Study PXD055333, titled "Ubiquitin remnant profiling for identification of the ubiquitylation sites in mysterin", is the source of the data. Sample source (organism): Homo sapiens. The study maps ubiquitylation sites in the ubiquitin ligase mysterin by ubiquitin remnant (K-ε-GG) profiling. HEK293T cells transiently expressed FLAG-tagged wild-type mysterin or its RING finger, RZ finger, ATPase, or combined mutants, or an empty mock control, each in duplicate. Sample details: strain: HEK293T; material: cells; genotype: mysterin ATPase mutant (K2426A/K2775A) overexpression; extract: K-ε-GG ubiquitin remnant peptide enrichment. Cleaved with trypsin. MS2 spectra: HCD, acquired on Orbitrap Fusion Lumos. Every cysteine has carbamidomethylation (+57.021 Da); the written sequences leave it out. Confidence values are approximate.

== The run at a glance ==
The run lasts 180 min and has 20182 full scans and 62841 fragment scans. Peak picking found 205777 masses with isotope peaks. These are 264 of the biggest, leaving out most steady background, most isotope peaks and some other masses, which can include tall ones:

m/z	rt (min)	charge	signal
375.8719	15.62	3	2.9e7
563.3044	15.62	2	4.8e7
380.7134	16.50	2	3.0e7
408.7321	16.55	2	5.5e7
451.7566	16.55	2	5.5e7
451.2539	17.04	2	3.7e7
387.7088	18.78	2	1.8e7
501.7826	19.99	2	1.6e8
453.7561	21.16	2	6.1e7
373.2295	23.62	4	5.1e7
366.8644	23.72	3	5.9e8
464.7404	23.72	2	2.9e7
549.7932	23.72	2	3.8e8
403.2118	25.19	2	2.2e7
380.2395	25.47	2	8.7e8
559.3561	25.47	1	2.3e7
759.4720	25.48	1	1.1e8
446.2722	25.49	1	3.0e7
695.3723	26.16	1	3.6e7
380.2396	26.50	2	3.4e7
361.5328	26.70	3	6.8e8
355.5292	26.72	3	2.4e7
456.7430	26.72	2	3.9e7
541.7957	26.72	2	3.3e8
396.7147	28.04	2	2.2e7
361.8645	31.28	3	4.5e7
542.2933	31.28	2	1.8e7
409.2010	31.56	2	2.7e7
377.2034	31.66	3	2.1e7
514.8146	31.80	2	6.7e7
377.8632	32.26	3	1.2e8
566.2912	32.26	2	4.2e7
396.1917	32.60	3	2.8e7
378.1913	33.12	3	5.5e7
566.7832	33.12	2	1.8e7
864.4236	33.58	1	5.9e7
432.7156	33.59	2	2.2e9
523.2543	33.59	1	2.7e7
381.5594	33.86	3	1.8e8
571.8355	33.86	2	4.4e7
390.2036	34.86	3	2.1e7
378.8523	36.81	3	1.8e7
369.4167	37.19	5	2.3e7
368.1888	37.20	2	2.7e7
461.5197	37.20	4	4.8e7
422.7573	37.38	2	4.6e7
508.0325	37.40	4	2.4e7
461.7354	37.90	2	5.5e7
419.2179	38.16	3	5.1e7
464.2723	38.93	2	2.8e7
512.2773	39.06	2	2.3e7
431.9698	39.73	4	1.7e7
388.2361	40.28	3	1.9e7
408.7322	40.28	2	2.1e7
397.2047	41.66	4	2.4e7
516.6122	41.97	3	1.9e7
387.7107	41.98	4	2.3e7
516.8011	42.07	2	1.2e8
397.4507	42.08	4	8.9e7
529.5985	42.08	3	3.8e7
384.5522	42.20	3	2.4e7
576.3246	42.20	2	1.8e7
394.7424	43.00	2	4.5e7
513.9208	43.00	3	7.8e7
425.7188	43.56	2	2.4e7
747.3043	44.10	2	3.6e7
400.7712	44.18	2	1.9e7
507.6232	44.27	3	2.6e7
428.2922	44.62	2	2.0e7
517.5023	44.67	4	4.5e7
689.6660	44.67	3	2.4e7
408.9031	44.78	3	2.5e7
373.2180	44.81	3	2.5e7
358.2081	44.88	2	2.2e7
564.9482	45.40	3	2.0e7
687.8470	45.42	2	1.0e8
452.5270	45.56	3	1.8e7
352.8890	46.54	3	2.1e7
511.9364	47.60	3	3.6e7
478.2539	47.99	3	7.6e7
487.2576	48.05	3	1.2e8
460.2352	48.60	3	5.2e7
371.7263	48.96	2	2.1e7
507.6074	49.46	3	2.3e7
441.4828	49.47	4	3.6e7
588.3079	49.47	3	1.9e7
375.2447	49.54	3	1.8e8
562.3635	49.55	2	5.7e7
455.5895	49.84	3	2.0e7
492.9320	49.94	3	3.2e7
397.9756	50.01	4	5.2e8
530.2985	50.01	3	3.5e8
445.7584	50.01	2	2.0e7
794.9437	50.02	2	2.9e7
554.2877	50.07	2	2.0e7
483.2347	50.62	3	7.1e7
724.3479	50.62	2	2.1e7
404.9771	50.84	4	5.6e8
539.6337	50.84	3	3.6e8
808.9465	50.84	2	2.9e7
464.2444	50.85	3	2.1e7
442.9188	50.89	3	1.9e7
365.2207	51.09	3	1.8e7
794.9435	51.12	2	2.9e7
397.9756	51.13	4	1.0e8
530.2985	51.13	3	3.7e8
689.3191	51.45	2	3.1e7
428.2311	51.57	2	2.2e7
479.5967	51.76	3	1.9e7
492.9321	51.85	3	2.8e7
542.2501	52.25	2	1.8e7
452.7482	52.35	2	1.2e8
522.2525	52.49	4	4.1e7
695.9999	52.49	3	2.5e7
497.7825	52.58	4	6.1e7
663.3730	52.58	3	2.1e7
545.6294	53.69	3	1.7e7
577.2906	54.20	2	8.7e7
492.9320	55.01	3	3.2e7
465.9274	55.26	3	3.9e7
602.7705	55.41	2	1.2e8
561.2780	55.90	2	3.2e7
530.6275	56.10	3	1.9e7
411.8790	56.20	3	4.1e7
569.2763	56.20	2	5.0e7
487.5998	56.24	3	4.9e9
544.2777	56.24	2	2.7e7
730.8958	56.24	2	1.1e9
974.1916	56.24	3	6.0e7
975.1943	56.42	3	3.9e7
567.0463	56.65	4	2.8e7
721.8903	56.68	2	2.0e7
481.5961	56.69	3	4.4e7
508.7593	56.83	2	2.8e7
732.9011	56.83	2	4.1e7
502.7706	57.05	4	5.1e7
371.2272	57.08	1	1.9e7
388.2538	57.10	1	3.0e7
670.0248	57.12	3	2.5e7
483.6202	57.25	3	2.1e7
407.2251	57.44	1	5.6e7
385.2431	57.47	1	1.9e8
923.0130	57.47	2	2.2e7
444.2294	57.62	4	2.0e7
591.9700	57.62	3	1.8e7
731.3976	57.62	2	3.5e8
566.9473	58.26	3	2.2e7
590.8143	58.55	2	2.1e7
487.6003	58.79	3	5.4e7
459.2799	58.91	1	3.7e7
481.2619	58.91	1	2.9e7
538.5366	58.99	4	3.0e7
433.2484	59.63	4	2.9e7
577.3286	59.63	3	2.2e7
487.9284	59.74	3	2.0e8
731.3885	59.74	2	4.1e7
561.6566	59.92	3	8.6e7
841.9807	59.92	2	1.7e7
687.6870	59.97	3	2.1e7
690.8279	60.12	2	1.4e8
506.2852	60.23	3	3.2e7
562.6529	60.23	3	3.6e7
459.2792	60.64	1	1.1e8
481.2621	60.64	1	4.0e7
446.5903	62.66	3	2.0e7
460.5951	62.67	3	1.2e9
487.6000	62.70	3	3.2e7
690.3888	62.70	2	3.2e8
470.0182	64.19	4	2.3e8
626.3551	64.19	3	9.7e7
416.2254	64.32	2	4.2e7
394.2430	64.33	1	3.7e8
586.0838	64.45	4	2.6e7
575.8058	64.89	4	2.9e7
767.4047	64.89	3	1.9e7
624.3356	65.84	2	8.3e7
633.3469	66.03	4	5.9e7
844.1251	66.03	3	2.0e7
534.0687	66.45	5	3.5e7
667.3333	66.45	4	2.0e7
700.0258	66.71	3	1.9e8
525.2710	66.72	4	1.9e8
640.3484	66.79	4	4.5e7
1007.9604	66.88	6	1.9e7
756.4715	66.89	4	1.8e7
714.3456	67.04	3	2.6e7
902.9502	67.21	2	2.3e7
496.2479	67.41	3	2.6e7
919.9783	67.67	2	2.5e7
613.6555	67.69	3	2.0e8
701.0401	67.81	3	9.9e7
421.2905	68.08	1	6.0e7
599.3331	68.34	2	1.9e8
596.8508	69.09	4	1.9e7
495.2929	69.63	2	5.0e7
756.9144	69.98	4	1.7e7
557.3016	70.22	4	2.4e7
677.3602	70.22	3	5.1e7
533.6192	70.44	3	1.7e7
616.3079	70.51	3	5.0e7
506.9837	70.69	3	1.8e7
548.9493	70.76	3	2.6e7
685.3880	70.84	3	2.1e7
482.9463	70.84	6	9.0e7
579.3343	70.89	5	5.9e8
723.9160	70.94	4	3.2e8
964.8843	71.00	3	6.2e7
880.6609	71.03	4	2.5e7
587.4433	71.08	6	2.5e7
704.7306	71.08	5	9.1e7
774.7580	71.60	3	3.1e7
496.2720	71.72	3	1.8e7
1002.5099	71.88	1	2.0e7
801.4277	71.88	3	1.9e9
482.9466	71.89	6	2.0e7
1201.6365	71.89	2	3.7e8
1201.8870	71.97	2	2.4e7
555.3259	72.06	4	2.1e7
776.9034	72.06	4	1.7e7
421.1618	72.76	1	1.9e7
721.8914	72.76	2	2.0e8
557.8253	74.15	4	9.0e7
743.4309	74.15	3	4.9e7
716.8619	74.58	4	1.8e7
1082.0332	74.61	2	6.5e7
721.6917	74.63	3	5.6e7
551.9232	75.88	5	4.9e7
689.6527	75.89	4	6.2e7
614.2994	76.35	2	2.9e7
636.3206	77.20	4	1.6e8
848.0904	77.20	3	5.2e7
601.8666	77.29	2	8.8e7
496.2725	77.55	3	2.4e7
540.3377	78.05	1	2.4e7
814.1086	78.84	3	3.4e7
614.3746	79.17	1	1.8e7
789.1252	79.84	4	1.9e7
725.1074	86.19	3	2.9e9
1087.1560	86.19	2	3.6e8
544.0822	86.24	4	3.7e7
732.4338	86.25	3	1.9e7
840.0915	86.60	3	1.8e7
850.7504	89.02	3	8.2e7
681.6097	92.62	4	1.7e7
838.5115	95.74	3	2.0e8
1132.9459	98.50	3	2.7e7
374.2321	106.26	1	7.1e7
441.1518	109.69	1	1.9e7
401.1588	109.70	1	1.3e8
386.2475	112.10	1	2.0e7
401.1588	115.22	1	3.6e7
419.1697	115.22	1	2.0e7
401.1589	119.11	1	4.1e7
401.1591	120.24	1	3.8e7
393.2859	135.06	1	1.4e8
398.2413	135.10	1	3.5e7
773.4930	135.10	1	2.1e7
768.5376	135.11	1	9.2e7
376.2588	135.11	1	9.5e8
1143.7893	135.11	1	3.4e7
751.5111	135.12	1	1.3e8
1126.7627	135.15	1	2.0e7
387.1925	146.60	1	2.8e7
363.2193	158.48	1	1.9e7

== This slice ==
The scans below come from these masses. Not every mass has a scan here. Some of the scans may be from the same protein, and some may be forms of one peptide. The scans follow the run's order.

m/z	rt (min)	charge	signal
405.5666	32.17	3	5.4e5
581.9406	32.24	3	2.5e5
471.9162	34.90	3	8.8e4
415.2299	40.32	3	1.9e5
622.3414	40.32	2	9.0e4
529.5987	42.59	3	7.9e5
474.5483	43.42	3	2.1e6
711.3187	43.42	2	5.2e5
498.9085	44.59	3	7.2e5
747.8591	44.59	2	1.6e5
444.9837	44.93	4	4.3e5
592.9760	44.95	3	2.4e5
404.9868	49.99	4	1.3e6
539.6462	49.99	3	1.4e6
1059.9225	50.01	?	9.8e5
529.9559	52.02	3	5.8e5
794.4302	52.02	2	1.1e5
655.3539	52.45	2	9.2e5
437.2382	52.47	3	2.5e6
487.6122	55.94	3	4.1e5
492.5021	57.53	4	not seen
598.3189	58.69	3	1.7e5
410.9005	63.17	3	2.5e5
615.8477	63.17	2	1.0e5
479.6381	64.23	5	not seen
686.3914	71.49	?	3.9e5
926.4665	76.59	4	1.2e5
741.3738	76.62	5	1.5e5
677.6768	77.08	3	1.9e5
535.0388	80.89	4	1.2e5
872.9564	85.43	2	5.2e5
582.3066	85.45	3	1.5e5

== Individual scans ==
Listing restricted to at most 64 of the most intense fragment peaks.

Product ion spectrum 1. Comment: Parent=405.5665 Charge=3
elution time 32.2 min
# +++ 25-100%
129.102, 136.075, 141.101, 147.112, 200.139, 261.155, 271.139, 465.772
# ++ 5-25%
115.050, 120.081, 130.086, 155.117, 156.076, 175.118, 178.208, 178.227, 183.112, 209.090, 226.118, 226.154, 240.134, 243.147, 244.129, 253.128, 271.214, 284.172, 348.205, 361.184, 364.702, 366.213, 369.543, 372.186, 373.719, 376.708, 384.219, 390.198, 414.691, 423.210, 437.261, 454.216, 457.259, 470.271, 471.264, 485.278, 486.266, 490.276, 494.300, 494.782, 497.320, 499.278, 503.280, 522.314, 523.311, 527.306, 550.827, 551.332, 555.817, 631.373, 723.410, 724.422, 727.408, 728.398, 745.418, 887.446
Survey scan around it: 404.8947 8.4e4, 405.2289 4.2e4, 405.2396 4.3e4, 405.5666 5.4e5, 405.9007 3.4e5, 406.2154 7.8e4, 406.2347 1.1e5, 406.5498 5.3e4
Fragment matches: y1-H2O (129.102) | y1-NH3 (130.086) | y1 (147.112) | a2 (200.139) | y2-H2O (243.147) | y2-NH3 (244.129) | y2 (261.155) | y6-NH3²⁺ (364.702) | y3-H2O (372.186) | y3 (390.198) | b3 (470.271) | internal K[GG]NK (485.278) | y4 (503.280) | y8²⁺ (550.827) | y5 (631.373) | y6-H2O (727.408) | y6-NH3 (728.398) | y6 (745.418)
Call: NLK[GG]NKIENK - low; alternatively NLK[GG]NKLENK - low
The sequence fits with Ile and with Leu.
Source protein: PRA1 family protein 3 (ARL6IP5, O75915) (or a close relative)

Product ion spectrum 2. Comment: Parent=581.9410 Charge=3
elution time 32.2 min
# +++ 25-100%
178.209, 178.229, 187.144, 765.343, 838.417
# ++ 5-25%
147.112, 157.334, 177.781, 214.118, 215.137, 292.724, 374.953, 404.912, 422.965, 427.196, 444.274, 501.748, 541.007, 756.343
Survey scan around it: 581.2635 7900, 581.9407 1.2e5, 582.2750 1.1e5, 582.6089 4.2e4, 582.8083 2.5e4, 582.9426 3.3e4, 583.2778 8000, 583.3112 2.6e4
Fragment matches: y1 (147.112) | a2 (187.144) | b2 (215.137) | y11-H2O²⁺ (756.343) | y11²⁺ (765.343)
Call: LTCERCSRNFCIK - low
Source protein: AN1-type zinc finger protein 2B (ZFAND2B, Q8WV99), if the peptide is right

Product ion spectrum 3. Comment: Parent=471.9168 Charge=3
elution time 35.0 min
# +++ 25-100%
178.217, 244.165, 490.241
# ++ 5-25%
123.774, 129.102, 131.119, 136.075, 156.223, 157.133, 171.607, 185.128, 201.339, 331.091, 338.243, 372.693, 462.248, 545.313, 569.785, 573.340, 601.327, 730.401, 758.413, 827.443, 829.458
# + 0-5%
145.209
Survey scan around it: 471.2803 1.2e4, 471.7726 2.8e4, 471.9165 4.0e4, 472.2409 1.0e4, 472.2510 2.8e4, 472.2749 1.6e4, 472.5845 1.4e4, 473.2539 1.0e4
Fragment matches: a4 (462.248) | b4 (490.241) | y3 (545.313) | y5 (730.401) | y6 (827.443)
Call: RDFAPPGQQK[GG]R - fairly high
Source protein: Voltage-gated monoatomic cation channel TMEM109 (TMEM109, Q9BVC6)

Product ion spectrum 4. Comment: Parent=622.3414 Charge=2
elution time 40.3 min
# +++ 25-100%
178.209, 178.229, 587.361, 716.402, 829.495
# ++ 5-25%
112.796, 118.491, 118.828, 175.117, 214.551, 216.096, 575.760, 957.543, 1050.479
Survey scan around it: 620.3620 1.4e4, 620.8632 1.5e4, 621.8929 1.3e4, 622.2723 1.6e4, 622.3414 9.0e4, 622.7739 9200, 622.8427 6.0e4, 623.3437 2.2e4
Fragment matches: y1 (175.117) | b3 (216.096) | y4 (587.361) | y5 (716.402) | y6 (829.495) | y7 (957.543)
Call: ASGAQLEAK[GG]VR - high
Source protein: Voltage-gated monoatomic cation channel TMEM109 (TMEM109, Q9BVC6)

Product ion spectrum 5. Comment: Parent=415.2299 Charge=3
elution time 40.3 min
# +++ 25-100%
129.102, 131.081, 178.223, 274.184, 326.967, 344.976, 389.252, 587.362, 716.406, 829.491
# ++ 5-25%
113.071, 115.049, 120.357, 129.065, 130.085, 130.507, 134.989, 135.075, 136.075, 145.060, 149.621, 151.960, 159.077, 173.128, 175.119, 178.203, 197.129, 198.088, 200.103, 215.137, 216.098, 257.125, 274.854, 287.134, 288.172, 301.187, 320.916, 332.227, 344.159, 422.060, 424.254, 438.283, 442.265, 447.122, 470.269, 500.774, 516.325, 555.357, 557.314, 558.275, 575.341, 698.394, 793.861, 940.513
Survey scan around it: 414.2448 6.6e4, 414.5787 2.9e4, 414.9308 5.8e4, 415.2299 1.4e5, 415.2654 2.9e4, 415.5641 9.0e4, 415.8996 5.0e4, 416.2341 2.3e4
The same neutral mass as scan 4, at another charge and at about the same time. Recurring here: scan 4's b3, y1, y4, y5 and y6.
Fragment matches: internal GA (129.065) | a2 (131.081) | internal SG (145.060) | b2 (159.077) | y1 (175.119) | b3-H2O (198.088) | internal AQ (200.103) | b3 (216.098) | internal GAQ (257.125) | y2 (274.184) | b4 (287.134) | internal SGAQ (344.159) | y7-H2O²⁺ (470.269) | y3 (516.325) | y4 (587.362) | y5-H2O (698.394) | y5 (716.406) | y6 (829.491) | y7-NH3 (940.513)
Call: ASGAQLEAK[GG]VR - high
Source protein: Voltage-gated monoatomic cation channel TMEM109 (TMEM109, Q9BVC6)

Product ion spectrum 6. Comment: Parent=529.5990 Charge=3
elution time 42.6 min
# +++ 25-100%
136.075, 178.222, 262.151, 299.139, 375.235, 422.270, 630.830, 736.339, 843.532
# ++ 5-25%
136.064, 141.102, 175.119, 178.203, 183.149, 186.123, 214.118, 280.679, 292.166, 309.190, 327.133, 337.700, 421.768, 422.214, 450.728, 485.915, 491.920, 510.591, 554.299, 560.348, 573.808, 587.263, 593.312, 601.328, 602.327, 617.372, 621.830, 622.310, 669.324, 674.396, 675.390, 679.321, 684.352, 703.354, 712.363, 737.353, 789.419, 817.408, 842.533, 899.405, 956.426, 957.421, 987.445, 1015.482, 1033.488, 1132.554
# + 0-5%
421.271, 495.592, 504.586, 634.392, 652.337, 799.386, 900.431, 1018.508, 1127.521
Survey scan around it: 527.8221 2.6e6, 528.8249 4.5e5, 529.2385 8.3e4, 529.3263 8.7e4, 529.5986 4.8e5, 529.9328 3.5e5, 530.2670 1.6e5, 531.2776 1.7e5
Fragment matches: -
Call: no reliable match

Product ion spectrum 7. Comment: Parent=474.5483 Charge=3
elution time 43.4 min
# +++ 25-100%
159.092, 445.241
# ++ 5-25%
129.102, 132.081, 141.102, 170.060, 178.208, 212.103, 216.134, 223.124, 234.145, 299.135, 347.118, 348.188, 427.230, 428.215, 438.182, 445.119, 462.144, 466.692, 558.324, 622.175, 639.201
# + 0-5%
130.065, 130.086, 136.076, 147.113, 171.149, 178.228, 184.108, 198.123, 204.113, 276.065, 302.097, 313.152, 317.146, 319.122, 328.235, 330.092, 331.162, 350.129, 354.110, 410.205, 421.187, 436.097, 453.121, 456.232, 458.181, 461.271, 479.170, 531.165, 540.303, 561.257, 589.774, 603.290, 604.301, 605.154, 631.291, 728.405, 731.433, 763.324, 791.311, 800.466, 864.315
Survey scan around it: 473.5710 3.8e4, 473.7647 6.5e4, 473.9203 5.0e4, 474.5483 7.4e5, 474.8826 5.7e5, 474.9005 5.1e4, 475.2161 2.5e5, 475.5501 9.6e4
Fragment matches: y1-H2O (129.102) | y1-NH3 (130.086) | y1 (147.113) | imm. W (159.092) | internal PN-CO (184.108) | internal PN (212.103) | y2-H2O (216.134) | y4²⁺ (223.124) | y2 (234.145) | internal CD (276.065) | internal PNS (299.135) | a2 (319.122) | y3-NH3 (331.162) | b2 (347.118) | y3 (348.188) | y4-H2O (427.230) | y4-NH3 (428.215) | internal CDC (436.097) | y4 (445.241) | b3 (462.144) | y5 (558.324) | b4 (622.175) | internal DCK[GG]L (631.291) | y6 (800.466) | b5 (864.315)
Call: WCDCK[GG]LPNSK - high
Source protein: TAR DNA-binding protein 43 (TARDBP, Q13148)

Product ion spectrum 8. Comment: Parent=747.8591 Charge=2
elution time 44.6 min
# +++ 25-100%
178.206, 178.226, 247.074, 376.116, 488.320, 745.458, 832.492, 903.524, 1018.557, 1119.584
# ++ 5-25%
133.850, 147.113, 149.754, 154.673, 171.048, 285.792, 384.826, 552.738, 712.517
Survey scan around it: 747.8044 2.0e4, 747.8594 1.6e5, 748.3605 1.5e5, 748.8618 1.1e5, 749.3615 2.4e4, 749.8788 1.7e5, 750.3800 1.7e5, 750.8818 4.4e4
Fragment matches: y1 (147.113) | b2 (247.074) | b3 (376.116) | y3 (488.320) | y6 (745.458) | y7 (832.492) | y8 (903.524) | y9 (1018.557) | y10 (1119.584)
Call: MDETDASSAVK[GG]VK - fairly high
Source protein: TAR DNA-binding protein 43 (TARDBP, Q13148)

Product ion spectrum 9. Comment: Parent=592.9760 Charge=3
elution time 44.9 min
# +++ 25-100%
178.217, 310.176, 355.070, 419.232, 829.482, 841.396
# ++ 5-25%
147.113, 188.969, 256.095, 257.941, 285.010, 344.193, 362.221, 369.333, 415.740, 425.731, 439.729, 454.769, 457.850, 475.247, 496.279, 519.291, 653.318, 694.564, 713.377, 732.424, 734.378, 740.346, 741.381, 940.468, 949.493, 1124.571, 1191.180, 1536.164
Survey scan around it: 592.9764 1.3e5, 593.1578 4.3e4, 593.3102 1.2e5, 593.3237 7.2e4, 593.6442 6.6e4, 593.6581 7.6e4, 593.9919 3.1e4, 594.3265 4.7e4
Fragment matches: y1 (147.113) | y2 (310.176) | b2 (344.193) | b6²⁺ (419.232) | b8²⁺ (519.291) | y5 (653.318) | b12²⁺ (734.378) | y6 (740.346) | y7 (841.396) | y8 (940.468)
Call: TK[GG]HKLDVTSVEDYK - fairly high; alternatively TKHK[GG]LDVTSVEDYK - very low
Too few site-determining ions to place the modification firmly.
Source protein: T-complex protein 1 subunit epsilon (CCT5, P48643)

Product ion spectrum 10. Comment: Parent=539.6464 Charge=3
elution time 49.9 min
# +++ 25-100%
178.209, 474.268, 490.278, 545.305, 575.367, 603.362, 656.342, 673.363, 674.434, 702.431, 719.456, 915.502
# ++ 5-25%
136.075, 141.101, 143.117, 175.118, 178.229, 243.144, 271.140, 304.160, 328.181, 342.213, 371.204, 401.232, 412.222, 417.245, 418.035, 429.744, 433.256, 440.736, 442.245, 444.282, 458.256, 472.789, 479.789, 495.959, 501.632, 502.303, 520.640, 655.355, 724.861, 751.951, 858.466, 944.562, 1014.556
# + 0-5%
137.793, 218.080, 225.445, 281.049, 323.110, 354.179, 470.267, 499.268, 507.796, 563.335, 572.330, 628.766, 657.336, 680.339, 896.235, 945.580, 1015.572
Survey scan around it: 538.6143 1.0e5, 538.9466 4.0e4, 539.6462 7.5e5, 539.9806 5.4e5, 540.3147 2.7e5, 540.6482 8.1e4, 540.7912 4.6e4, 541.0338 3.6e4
Fragment matches: imm. Y (136.075) | y1 (175.118) | y2 (304.160) | y6-H2O²⁺ (328.181) | internal VK[GG] (342.213) | internal K[GG]Q (371.204) | y3 (417.245) | b3 (433.256) | y7²⁺ (458.256) | b7²⁺ (472.789) | y4 (474.268) | b4 (490.278) | y5 (545.305) | b9-H2O²⁺ (563.335) | b9²⁺ (572.330) | a5 (575.367) | b5 (603.362) | y6-H2O (655.355) | y6-NH3 (656.342) | y6 (673.363) | a6 (674.434) | b6 (702.431) | y7 (915.502) | b7 (944.562)
Call: RYIGIVK[GG]QAGLER - high
Source protein: Heterogeneous nuclear ribonucleoprotein F (HNRNPF, P52597)

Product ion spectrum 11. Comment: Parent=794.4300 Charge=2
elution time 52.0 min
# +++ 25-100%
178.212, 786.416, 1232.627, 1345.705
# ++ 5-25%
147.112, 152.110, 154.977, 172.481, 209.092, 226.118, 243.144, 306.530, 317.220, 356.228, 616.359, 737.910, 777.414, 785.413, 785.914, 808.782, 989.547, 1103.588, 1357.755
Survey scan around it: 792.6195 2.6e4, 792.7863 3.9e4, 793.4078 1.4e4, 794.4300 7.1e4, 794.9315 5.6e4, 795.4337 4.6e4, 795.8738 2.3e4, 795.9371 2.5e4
Fragment matches: y1 (147.112) | b2-NH3 (226.118) | b2 (243.144) | y3 (317.220) | b3 (356.228) | y6 (616.359) | prec-H2O²⁺ (785.413) | prec-NH3²⁺ (785.914) | prec-NH3²⁺+i (786.416) | y8 (989.547) | y9 (1103.588) | y10 (1232.627) | y11 (1345.705)
Call: NKLENK[GG]MEGIGLK - high
Source protein: PRA1 family protein 3 (ARL6IP5, O75915)

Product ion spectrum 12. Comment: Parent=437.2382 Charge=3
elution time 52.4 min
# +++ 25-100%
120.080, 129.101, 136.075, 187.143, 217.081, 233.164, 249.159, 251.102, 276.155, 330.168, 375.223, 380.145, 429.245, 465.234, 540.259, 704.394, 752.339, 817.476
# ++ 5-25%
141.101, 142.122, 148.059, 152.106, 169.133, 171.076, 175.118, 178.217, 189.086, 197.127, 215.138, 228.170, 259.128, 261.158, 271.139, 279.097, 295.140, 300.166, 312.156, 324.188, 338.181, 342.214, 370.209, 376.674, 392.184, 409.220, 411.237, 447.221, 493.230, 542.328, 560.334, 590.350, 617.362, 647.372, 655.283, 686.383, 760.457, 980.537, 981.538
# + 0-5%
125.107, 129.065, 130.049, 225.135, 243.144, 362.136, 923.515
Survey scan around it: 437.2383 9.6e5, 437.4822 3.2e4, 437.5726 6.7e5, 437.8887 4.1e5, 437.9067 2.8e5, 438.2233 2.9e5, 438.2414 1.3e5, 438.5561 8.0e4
Fragment matches: y1-H2O (130.049) | imm. Y (136.075) | y1 (148.059) | a2 (187.143) | b2-H2O (197.127) | b2 (215.138) | y2-NH3 (259.128) | y2 (276.155) | b3-H2O (312.156) | b3 (330.168) | internal TDY-H2O (362.136) | y3 (375.223) | internal TDY (380.145) | internal SK[GG]V-H2O (411.237) | internal SK[GG]V (429.245) | a4 (465.234) | b4 (493.230) | internal ISK[GG]V (542.328) | y4 (617.362) | y5-H2O (686.383) | y5 (704.394) | y6 (817.476) | y7 (980.537) | y7+i (981.538)
Call: LTDYISK[GG]VKE - high
Source protein: PRA1 family protein 3 (ARL6IP5, O75915)

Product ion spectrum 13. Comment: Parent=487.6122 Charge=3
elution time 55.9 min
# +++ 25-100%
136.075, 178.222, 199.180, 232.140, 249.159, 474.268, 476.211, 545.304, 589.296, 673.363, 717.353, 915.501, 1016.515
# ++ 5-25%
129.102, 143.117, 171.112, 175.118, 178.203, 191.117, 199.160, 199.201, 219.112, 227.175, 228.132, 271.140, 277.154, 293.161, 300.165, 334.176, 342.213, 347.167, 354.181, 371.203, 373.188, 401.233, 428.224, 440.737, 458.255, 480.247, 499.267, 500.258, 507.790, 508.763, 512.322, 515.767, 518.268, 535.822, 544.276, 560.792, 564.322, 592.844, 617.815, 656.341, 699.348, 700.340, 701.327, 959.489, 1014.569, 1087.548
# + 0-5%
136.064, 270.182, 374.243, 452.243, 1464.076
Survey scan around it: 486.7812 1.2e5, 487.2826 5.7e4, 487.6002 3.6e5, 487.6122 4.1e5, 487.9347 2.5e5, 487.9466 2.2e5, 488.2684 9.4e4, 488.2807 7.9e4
Relative to scan 10, this peptide measures about 156.10 Da lighter. Shared peaks include scan 10's y1, y4, y5, y6, y7 and y7²⁺. Moved by the same mass: scan 10's b3 to 277.154 (b2 here), b4 to 334.176 (b3 here).
Fragment matches: imm. Y (136.075) | y1 (175.118) | a2 (249.159) | internal GIV (270.182) | b2 (277.154) | b3 (334.176) | y7²⁺ (458.255) | y4 (474.268) | y8²⁺ (507.790) | internal GIVK[GG] (512.322) | y5 (545.304) | y10²⁺ (592.844) | y6-NH3 (656.341) | y6 (673.363) | y7 (915.501) | y8 (1014.569)
Call: YIGIVK[GG]QAGLER - high
Source protein: Heterogeneous nuclear ribonucleoprotein F (HNRNPF, P52597)

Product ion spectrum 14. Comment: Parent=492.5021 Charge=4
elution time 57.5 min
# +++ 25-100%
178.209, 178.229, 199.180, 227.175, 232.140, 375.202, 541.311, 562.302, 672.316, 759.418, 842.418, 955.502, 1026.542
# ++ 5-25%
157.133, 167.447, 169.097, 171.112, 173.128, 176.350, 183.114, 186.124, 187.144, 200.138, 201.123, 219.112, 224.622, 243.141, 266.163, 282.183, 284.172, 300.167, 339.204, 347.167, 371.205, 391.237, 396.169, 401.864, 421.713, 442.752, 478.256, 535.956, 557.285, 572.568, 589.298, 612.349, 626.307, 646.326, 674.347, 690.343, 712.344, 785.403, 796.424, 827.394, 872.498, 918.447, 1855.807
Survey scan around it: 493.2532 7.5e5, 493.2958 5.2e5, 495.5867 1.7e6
Fragment matches: a2 (200.138) | y2-H2O (266.163) | internal PAL (282.183) | y2 (284.172) | internal PALG (339.204) | y10³⁺ (375.202) | y7²⁺ (421.713) | y8²⁺ (478.256) | y4 (557.285) | y10²⁺ (562.302) | y5 (672.316) | b5-H2O (712.344) | y6 (785.403) | y7 (842.418) | y8 (955.502) | y9 (1026.542)
Call: QVK[GG]EMNPALGIDCLHK - high
Source protein: T-complex protein 1 subunit epsilon (CCT5, P48643)

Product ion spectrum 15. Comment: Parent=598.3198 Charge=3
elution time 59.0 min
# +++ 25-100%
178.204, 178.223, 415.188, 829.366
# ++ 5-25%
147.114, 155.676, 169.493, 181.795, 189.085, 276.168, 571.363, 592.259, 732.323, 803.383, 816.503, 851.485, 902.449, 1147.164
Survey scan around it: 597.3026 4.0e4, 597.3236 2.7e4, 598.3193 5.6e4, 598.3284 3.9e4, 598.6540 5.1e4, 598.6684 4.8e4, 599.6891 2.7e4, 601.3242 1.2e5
Fragment matches: y2 (276.168) | y7²⁺ (415.188) | y6 (732.323) | y7 (829.366) | b7 (851.485)
Call: AVVK[GG]EPLLPPEDDTR - fairly high
Source protein: Cadherin-1 (CDH1, P12830)

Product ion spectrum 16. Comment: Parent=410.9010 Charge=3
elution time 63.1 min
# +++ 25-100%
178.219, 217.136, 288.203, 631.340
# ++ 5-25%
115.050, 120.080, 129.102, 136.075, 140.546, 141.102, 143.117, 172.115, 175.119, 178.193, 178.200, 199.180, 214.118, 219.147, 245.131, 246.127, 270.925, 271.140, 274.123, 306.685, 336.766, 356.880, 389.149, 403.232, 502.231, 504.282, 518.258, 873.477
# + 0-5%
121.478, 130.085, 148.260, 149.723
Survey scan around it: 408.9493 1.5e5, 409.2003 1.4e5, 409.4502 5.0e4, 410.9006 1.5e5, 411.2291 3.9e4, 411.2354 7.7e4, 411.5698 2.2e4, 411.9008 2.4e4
Fragment matches: y1 (175.119) | a2 (217.136) | b2 (245.131) | y2 (288.203) | y3 (403.232) | y4 (518.258) | y5 (631.340) | y6 (873.477)
Call: MILK[GG]IDDIR - high
Source protein: T-complex protein 1 subunit epsilon (CCT5, P48643)

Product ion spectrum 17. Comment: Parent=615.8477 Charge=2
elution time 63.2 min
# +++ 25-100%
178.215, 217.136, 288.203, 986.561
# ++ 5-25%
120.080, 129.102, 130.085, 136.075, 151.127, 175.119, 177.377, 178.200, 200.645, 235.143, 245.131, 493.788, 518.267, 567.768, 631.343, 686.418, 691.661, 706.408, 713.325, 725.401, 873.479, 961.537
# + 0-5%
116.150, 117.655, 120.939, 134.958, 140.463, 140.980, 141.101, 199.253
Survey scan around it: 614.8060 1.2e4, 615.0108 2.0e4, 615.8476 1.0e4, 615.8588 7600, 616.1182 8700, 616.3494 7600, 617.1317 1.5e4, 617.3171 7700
The same neutral mass as scan 16, in a different charge state and at about the same time. The peaks in common include that scan's b2, y1, y2, y5 and y6.
Fragment matches: y1 (175.119) | a2 (217.136) | b2 (245.131) | y2 (288.203) | y7²⁺ (493.788) | y5 (631.343) | y6 (873.479) | y7 (986.561)
Call: MILK[GG]IDDIR - high
Source protein: T-complex protein 1 subunit epsilon (CCT5, P48643)

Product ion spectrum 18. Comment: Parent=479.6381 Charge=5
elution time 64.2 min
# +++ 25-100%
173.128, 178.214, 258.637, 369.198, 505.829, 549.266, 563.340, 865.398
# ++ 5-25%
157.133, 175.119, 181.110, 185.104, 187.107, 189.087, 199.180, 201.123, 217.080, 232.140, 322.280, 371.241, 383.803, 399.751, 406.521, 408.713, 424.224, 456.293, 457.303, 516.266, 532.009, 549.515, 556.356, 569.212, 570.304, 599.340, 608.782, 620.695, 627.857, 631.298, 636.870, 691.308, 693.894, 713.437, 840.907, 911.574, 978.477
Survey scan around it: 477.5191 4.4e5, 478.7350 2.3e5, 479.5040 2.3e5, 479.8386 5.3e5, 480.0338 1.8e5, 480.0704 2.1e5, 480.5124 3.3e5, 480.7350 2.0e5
Fragment matches: a2 (173.128) | y1 (175.119) | y3²⁺ (185.104) | b2 (201.123) | y2 (232.140) | y4²⁺ (258.637) | y3 (369.198) | y4 (516.266) | y10²⁺ (608.782) | y5 (631.298) | y7 (865.398)
Call: SIAADHK[GG]DLIHDVSFDFHGR - fairly high
Source protein: Nucleoporin SEH1 (SEH1L, Q96EE3)

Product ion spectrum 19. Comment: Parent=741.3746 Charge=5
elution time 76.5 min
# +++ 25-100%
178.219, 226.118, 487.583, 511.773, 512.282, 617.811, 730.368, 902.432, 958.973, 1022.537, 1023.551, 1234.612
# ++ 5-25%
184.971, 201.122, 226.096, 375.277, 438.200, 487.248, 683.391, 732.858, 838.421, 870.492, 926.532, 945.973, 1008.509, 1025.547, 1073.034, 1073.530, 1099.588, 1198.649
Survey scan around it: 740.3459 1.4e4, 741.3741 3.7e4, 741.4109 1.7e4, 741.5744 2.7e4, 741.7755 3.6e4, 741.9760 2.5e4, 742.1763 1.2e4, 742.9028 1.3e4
Fragment matches: internal PQ (226.118) | internal PQPD (438.200) | y13³⁺ (487.248) | y13³⁺+i (487.583) | y9²⁺ (511.773) | y11²⁺ (617.811) | y6 (683.391) | y13²⁺ (730.368) | b14²⁺ (902.432) | b15²⁺ (958.973) | b16²⁺ (1008.509) | y9 (1022.537) | b17²⁺ (1073.034) | b17²⁺+i (1073.530) | y11 (1234.612)
Call: RPPLK[GG]EFFVDDSEEIVEVPQPDPNQPKPEGR - fairly high
Source protein: Disco-interacting protein 2 homolog B (DIP2B, Q9P265)

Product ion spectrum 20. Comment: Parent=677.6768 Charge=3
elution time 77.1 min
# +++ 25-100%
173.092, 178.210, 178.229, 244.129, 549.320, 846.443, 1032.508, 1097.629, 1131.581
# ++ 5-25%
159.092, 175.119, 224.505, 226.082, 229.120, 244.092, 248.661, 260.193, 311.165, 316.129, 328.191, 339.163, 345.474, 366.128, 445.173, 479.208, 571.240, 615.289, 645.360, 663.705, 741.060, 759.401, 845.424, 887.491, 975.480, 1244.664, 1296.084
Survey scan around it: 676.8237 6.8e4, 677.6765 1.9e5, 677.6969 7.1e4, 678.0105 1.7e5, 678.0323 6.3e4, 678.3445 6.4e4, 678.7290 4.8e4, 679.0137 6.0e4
Fragment matches: imm. W (159.092) | b2 (173.092) | y1 (175.119) | b3 (244.129) | internal WE (316.129) | internal WEE (445.173) | y4 (645.360) | y5 (759.401) | y6 (846.443) | y7 (975.480) | y8 (1032.508) | y9 (1131.581) | y10 (1244.664)
Call: TAAVWEEIVGESNDK[GG]LR - high
Source protein: Nucleoporin SEH1 (SEH1L, Q96EE3)

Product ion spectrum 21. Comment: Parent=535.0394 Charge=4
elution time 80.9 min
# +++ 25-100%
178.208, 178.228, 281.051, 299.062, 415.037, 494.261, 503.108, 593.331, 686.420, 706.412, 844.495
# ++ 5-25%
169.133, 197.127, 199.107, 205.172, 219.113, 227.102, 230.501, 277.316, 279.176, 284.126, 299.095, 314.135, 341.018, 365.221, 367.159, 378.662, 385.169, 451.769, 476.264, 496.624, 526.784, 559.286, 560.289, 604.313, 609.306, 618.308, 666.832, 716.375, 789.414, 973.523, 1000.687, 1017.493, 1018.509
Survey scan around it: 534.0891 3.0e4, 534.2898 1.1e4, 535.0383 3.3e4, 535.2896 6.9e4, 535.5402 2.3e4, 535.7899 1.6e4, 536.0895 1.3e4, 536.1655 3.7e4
Fragment matches: internal GPE (284.126) | y3 (365.221) | y8²⁺ (451.769) | y4 (494.261) | b5 (559.286) | y5 (593.331) | b10-H2O²⁺ (609.306) | b10²⁺ (618.308) | b11²⁺ (666.832) | y6 (706.412) | b12²⁺ (716.375) | b8 (1017.493)
Call: KGPEFTK[GG]DFAPVIVEAFK - low; alternatively K[GG]GPEFTKDFAPVIVEAFK - very low
Too few site-determining ions to place the modification firmly.
Source protein: Regulation of nuclear pre-mRNA domain-containing protein 1A (RPRD1A, Q96P16)

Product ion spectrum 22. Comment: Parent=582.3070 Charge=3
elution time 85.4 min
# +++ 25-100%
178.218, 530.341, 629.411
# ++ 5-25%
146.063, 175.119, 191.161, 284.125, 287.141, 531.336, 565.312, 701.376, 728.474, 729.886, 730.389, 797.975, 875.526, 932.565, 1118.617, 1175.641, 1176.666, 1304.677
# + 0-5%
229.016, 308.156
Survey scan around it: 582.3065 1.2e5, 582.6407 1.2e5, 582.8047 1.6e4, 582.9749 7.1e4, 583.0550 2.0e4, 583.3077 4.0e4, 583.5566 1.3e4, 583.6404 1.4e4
Fragment matches: a1 (146.063) | y1 (175.119) | internal GPE (284.125) | b2 (287.141) | y3 (530.341) | y4 (629.411) | y12²⁺ (701.376) | y5 (728.474) | y13²⁺ (729.886) | y13²⁺+i (730.389) | y7 (932.565) | y9 (1118.617) | y10 (1175.641) | y11 (1304.677)
Call: [Acetyl]-MLGPEGGEGFVVK[GG]LR - high
Source protein: Heterogeneous nuclear ribonucleoprotein F (HNRNPF, P52597)

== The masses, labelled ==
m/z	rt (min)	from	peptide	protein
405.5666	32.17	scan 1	NLK[GG]NKIENK (I or L uncertain)	ARL6IP5 (or a close relative)
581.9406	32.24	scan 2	LTCERCSRNFCIK (uncertain)	ZFAND2B, if the peptide is right
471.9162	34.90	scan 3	RDFAPPGQQK[GG]R	TMEM109
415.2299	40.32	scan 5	ASGAQLEAK[GG]VR	TMEM109
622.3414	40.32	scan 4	ASGAQLEAK[GG]VR	TMEM109
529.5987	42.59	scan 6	unlabelled	-
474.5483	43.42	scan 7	WCDCK[GG]LPNSK	TARDBP
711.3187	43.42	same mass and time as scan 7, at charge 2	WCDCK[GG]LPNSK	TARDBP
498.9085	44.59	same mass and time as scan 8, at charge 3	MDETDASSAVK[GG]VK	TARDBP
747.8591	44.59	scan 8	MDETDASSAVK[GG]VK	TARDBP
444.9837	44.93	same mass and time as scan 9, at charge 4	TK[GG]HKLDVTSVEDYK (site uncertain)	CCT5
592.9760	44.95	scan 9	TK[GG]HKLDVTSVEDYK (site uncertain)	CCT5
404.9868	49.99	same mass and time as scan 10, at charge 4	RYIGIVK[GG]QAGLER	HNRNPF
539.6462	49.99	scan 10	RYIGIVK[GG]QAGLER	HNRNPF
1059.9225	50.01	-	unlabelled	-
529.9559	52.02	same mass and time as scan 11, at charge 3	NKLENK[GG]MEGIGLK	ARL6IP5
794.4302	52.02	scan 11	NKLENK[GG]MEGIGLK	ARL6IP5
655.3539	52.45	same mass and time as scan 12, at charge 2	LTDYISK[GG]VKE	ARL6IP5
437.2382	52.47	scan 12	LTDYISK[GG]VKE	ARL6IP5
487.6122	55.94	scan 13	YIGIVK[GG]QAGLER	HNRNPF
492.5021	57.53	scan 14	QVK[GG]EMNPALGIDCLHK	CCT5
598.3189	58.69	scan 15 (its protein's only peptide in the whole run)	AVVK[GG]EPLLPPEDDTR	CDH1 (rests on one peptide)
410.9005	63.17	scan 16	MILK[GG]IDDIR	CCT5
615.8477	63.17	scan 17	MILK[GG]IDDIR	CCT5
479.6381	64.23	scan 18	SIAADHK[GG]DLIHDVSFDFHGR	SEH1L
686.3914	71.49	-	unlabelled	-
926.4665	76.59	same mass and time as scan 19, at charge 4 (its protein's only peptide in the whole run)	RPPLK[GG]EFFVDDSEEIVEVPQPDPNQPKPEGR	DIP2B (rests on one peptide)
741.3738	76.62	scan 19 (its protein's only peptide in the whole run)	RPPLK[GG]EFFVDDSEEIVEVPQPDPNQPKPEGR	DIP2B (rests on one peptide)
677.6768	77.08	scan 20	TAAVWEEIVGESNDK[GG]LR	SEH1L
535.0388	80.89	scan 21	KGPEFTK[GG]DFAPVIVEAFK (site uncertain)	RPRD1A
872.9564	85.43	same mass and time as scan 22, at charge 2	[Acetyl]-MLGPEGGEGFVVK[GG]LR	HNRNPF
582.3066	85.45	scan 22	[Acetyl]-MLGPEGGEGFVVK[GG]LR	HNRNPF

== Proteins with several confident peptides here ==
- Scans 1, 11 and 12: 3 peptides of PRA1 family protein 3 (ARL6IP5, O75915). These scans cover residues 143-158 and 179-188 of its 188 residues. 1 of the peptides could also come from a close relative.
- Scans 3, 4 and 5: 2 peptides of Voltage-gated monoatomic cation channel TMEM109 (TMEM109, Q9BVC6). These scans cover residues 37-47 and 207-217 of its 243 residues.
- Scans 7 and 8: 2 peptides of TAR DNA-binding protein 43 (TARDBP, Q13148). These scans cover residues 85-97 and 172-181 of its 414 residues.
- Scans 9, 14, 16 and 17: 3 peptides of T-complex protein 1 subunit epsilon (CCT5, P48643). These scans cover residues 262-275, 481-496 and 526-534 of its 541 residues.
- Scans 10, 13 and 22: 3 peptides of Heterogeneous nuclear ribonucleoprotein F (HNRNPF, P52597). These scans cover residues 2-16 and 218-230 of its 415 residues.
- Scans 18 and 20: 2 peptides of Nucleoporin SEH1 (SEH1L, Q96EE3). These scans cover residues 6-25 and 82-98 of its 360 residues.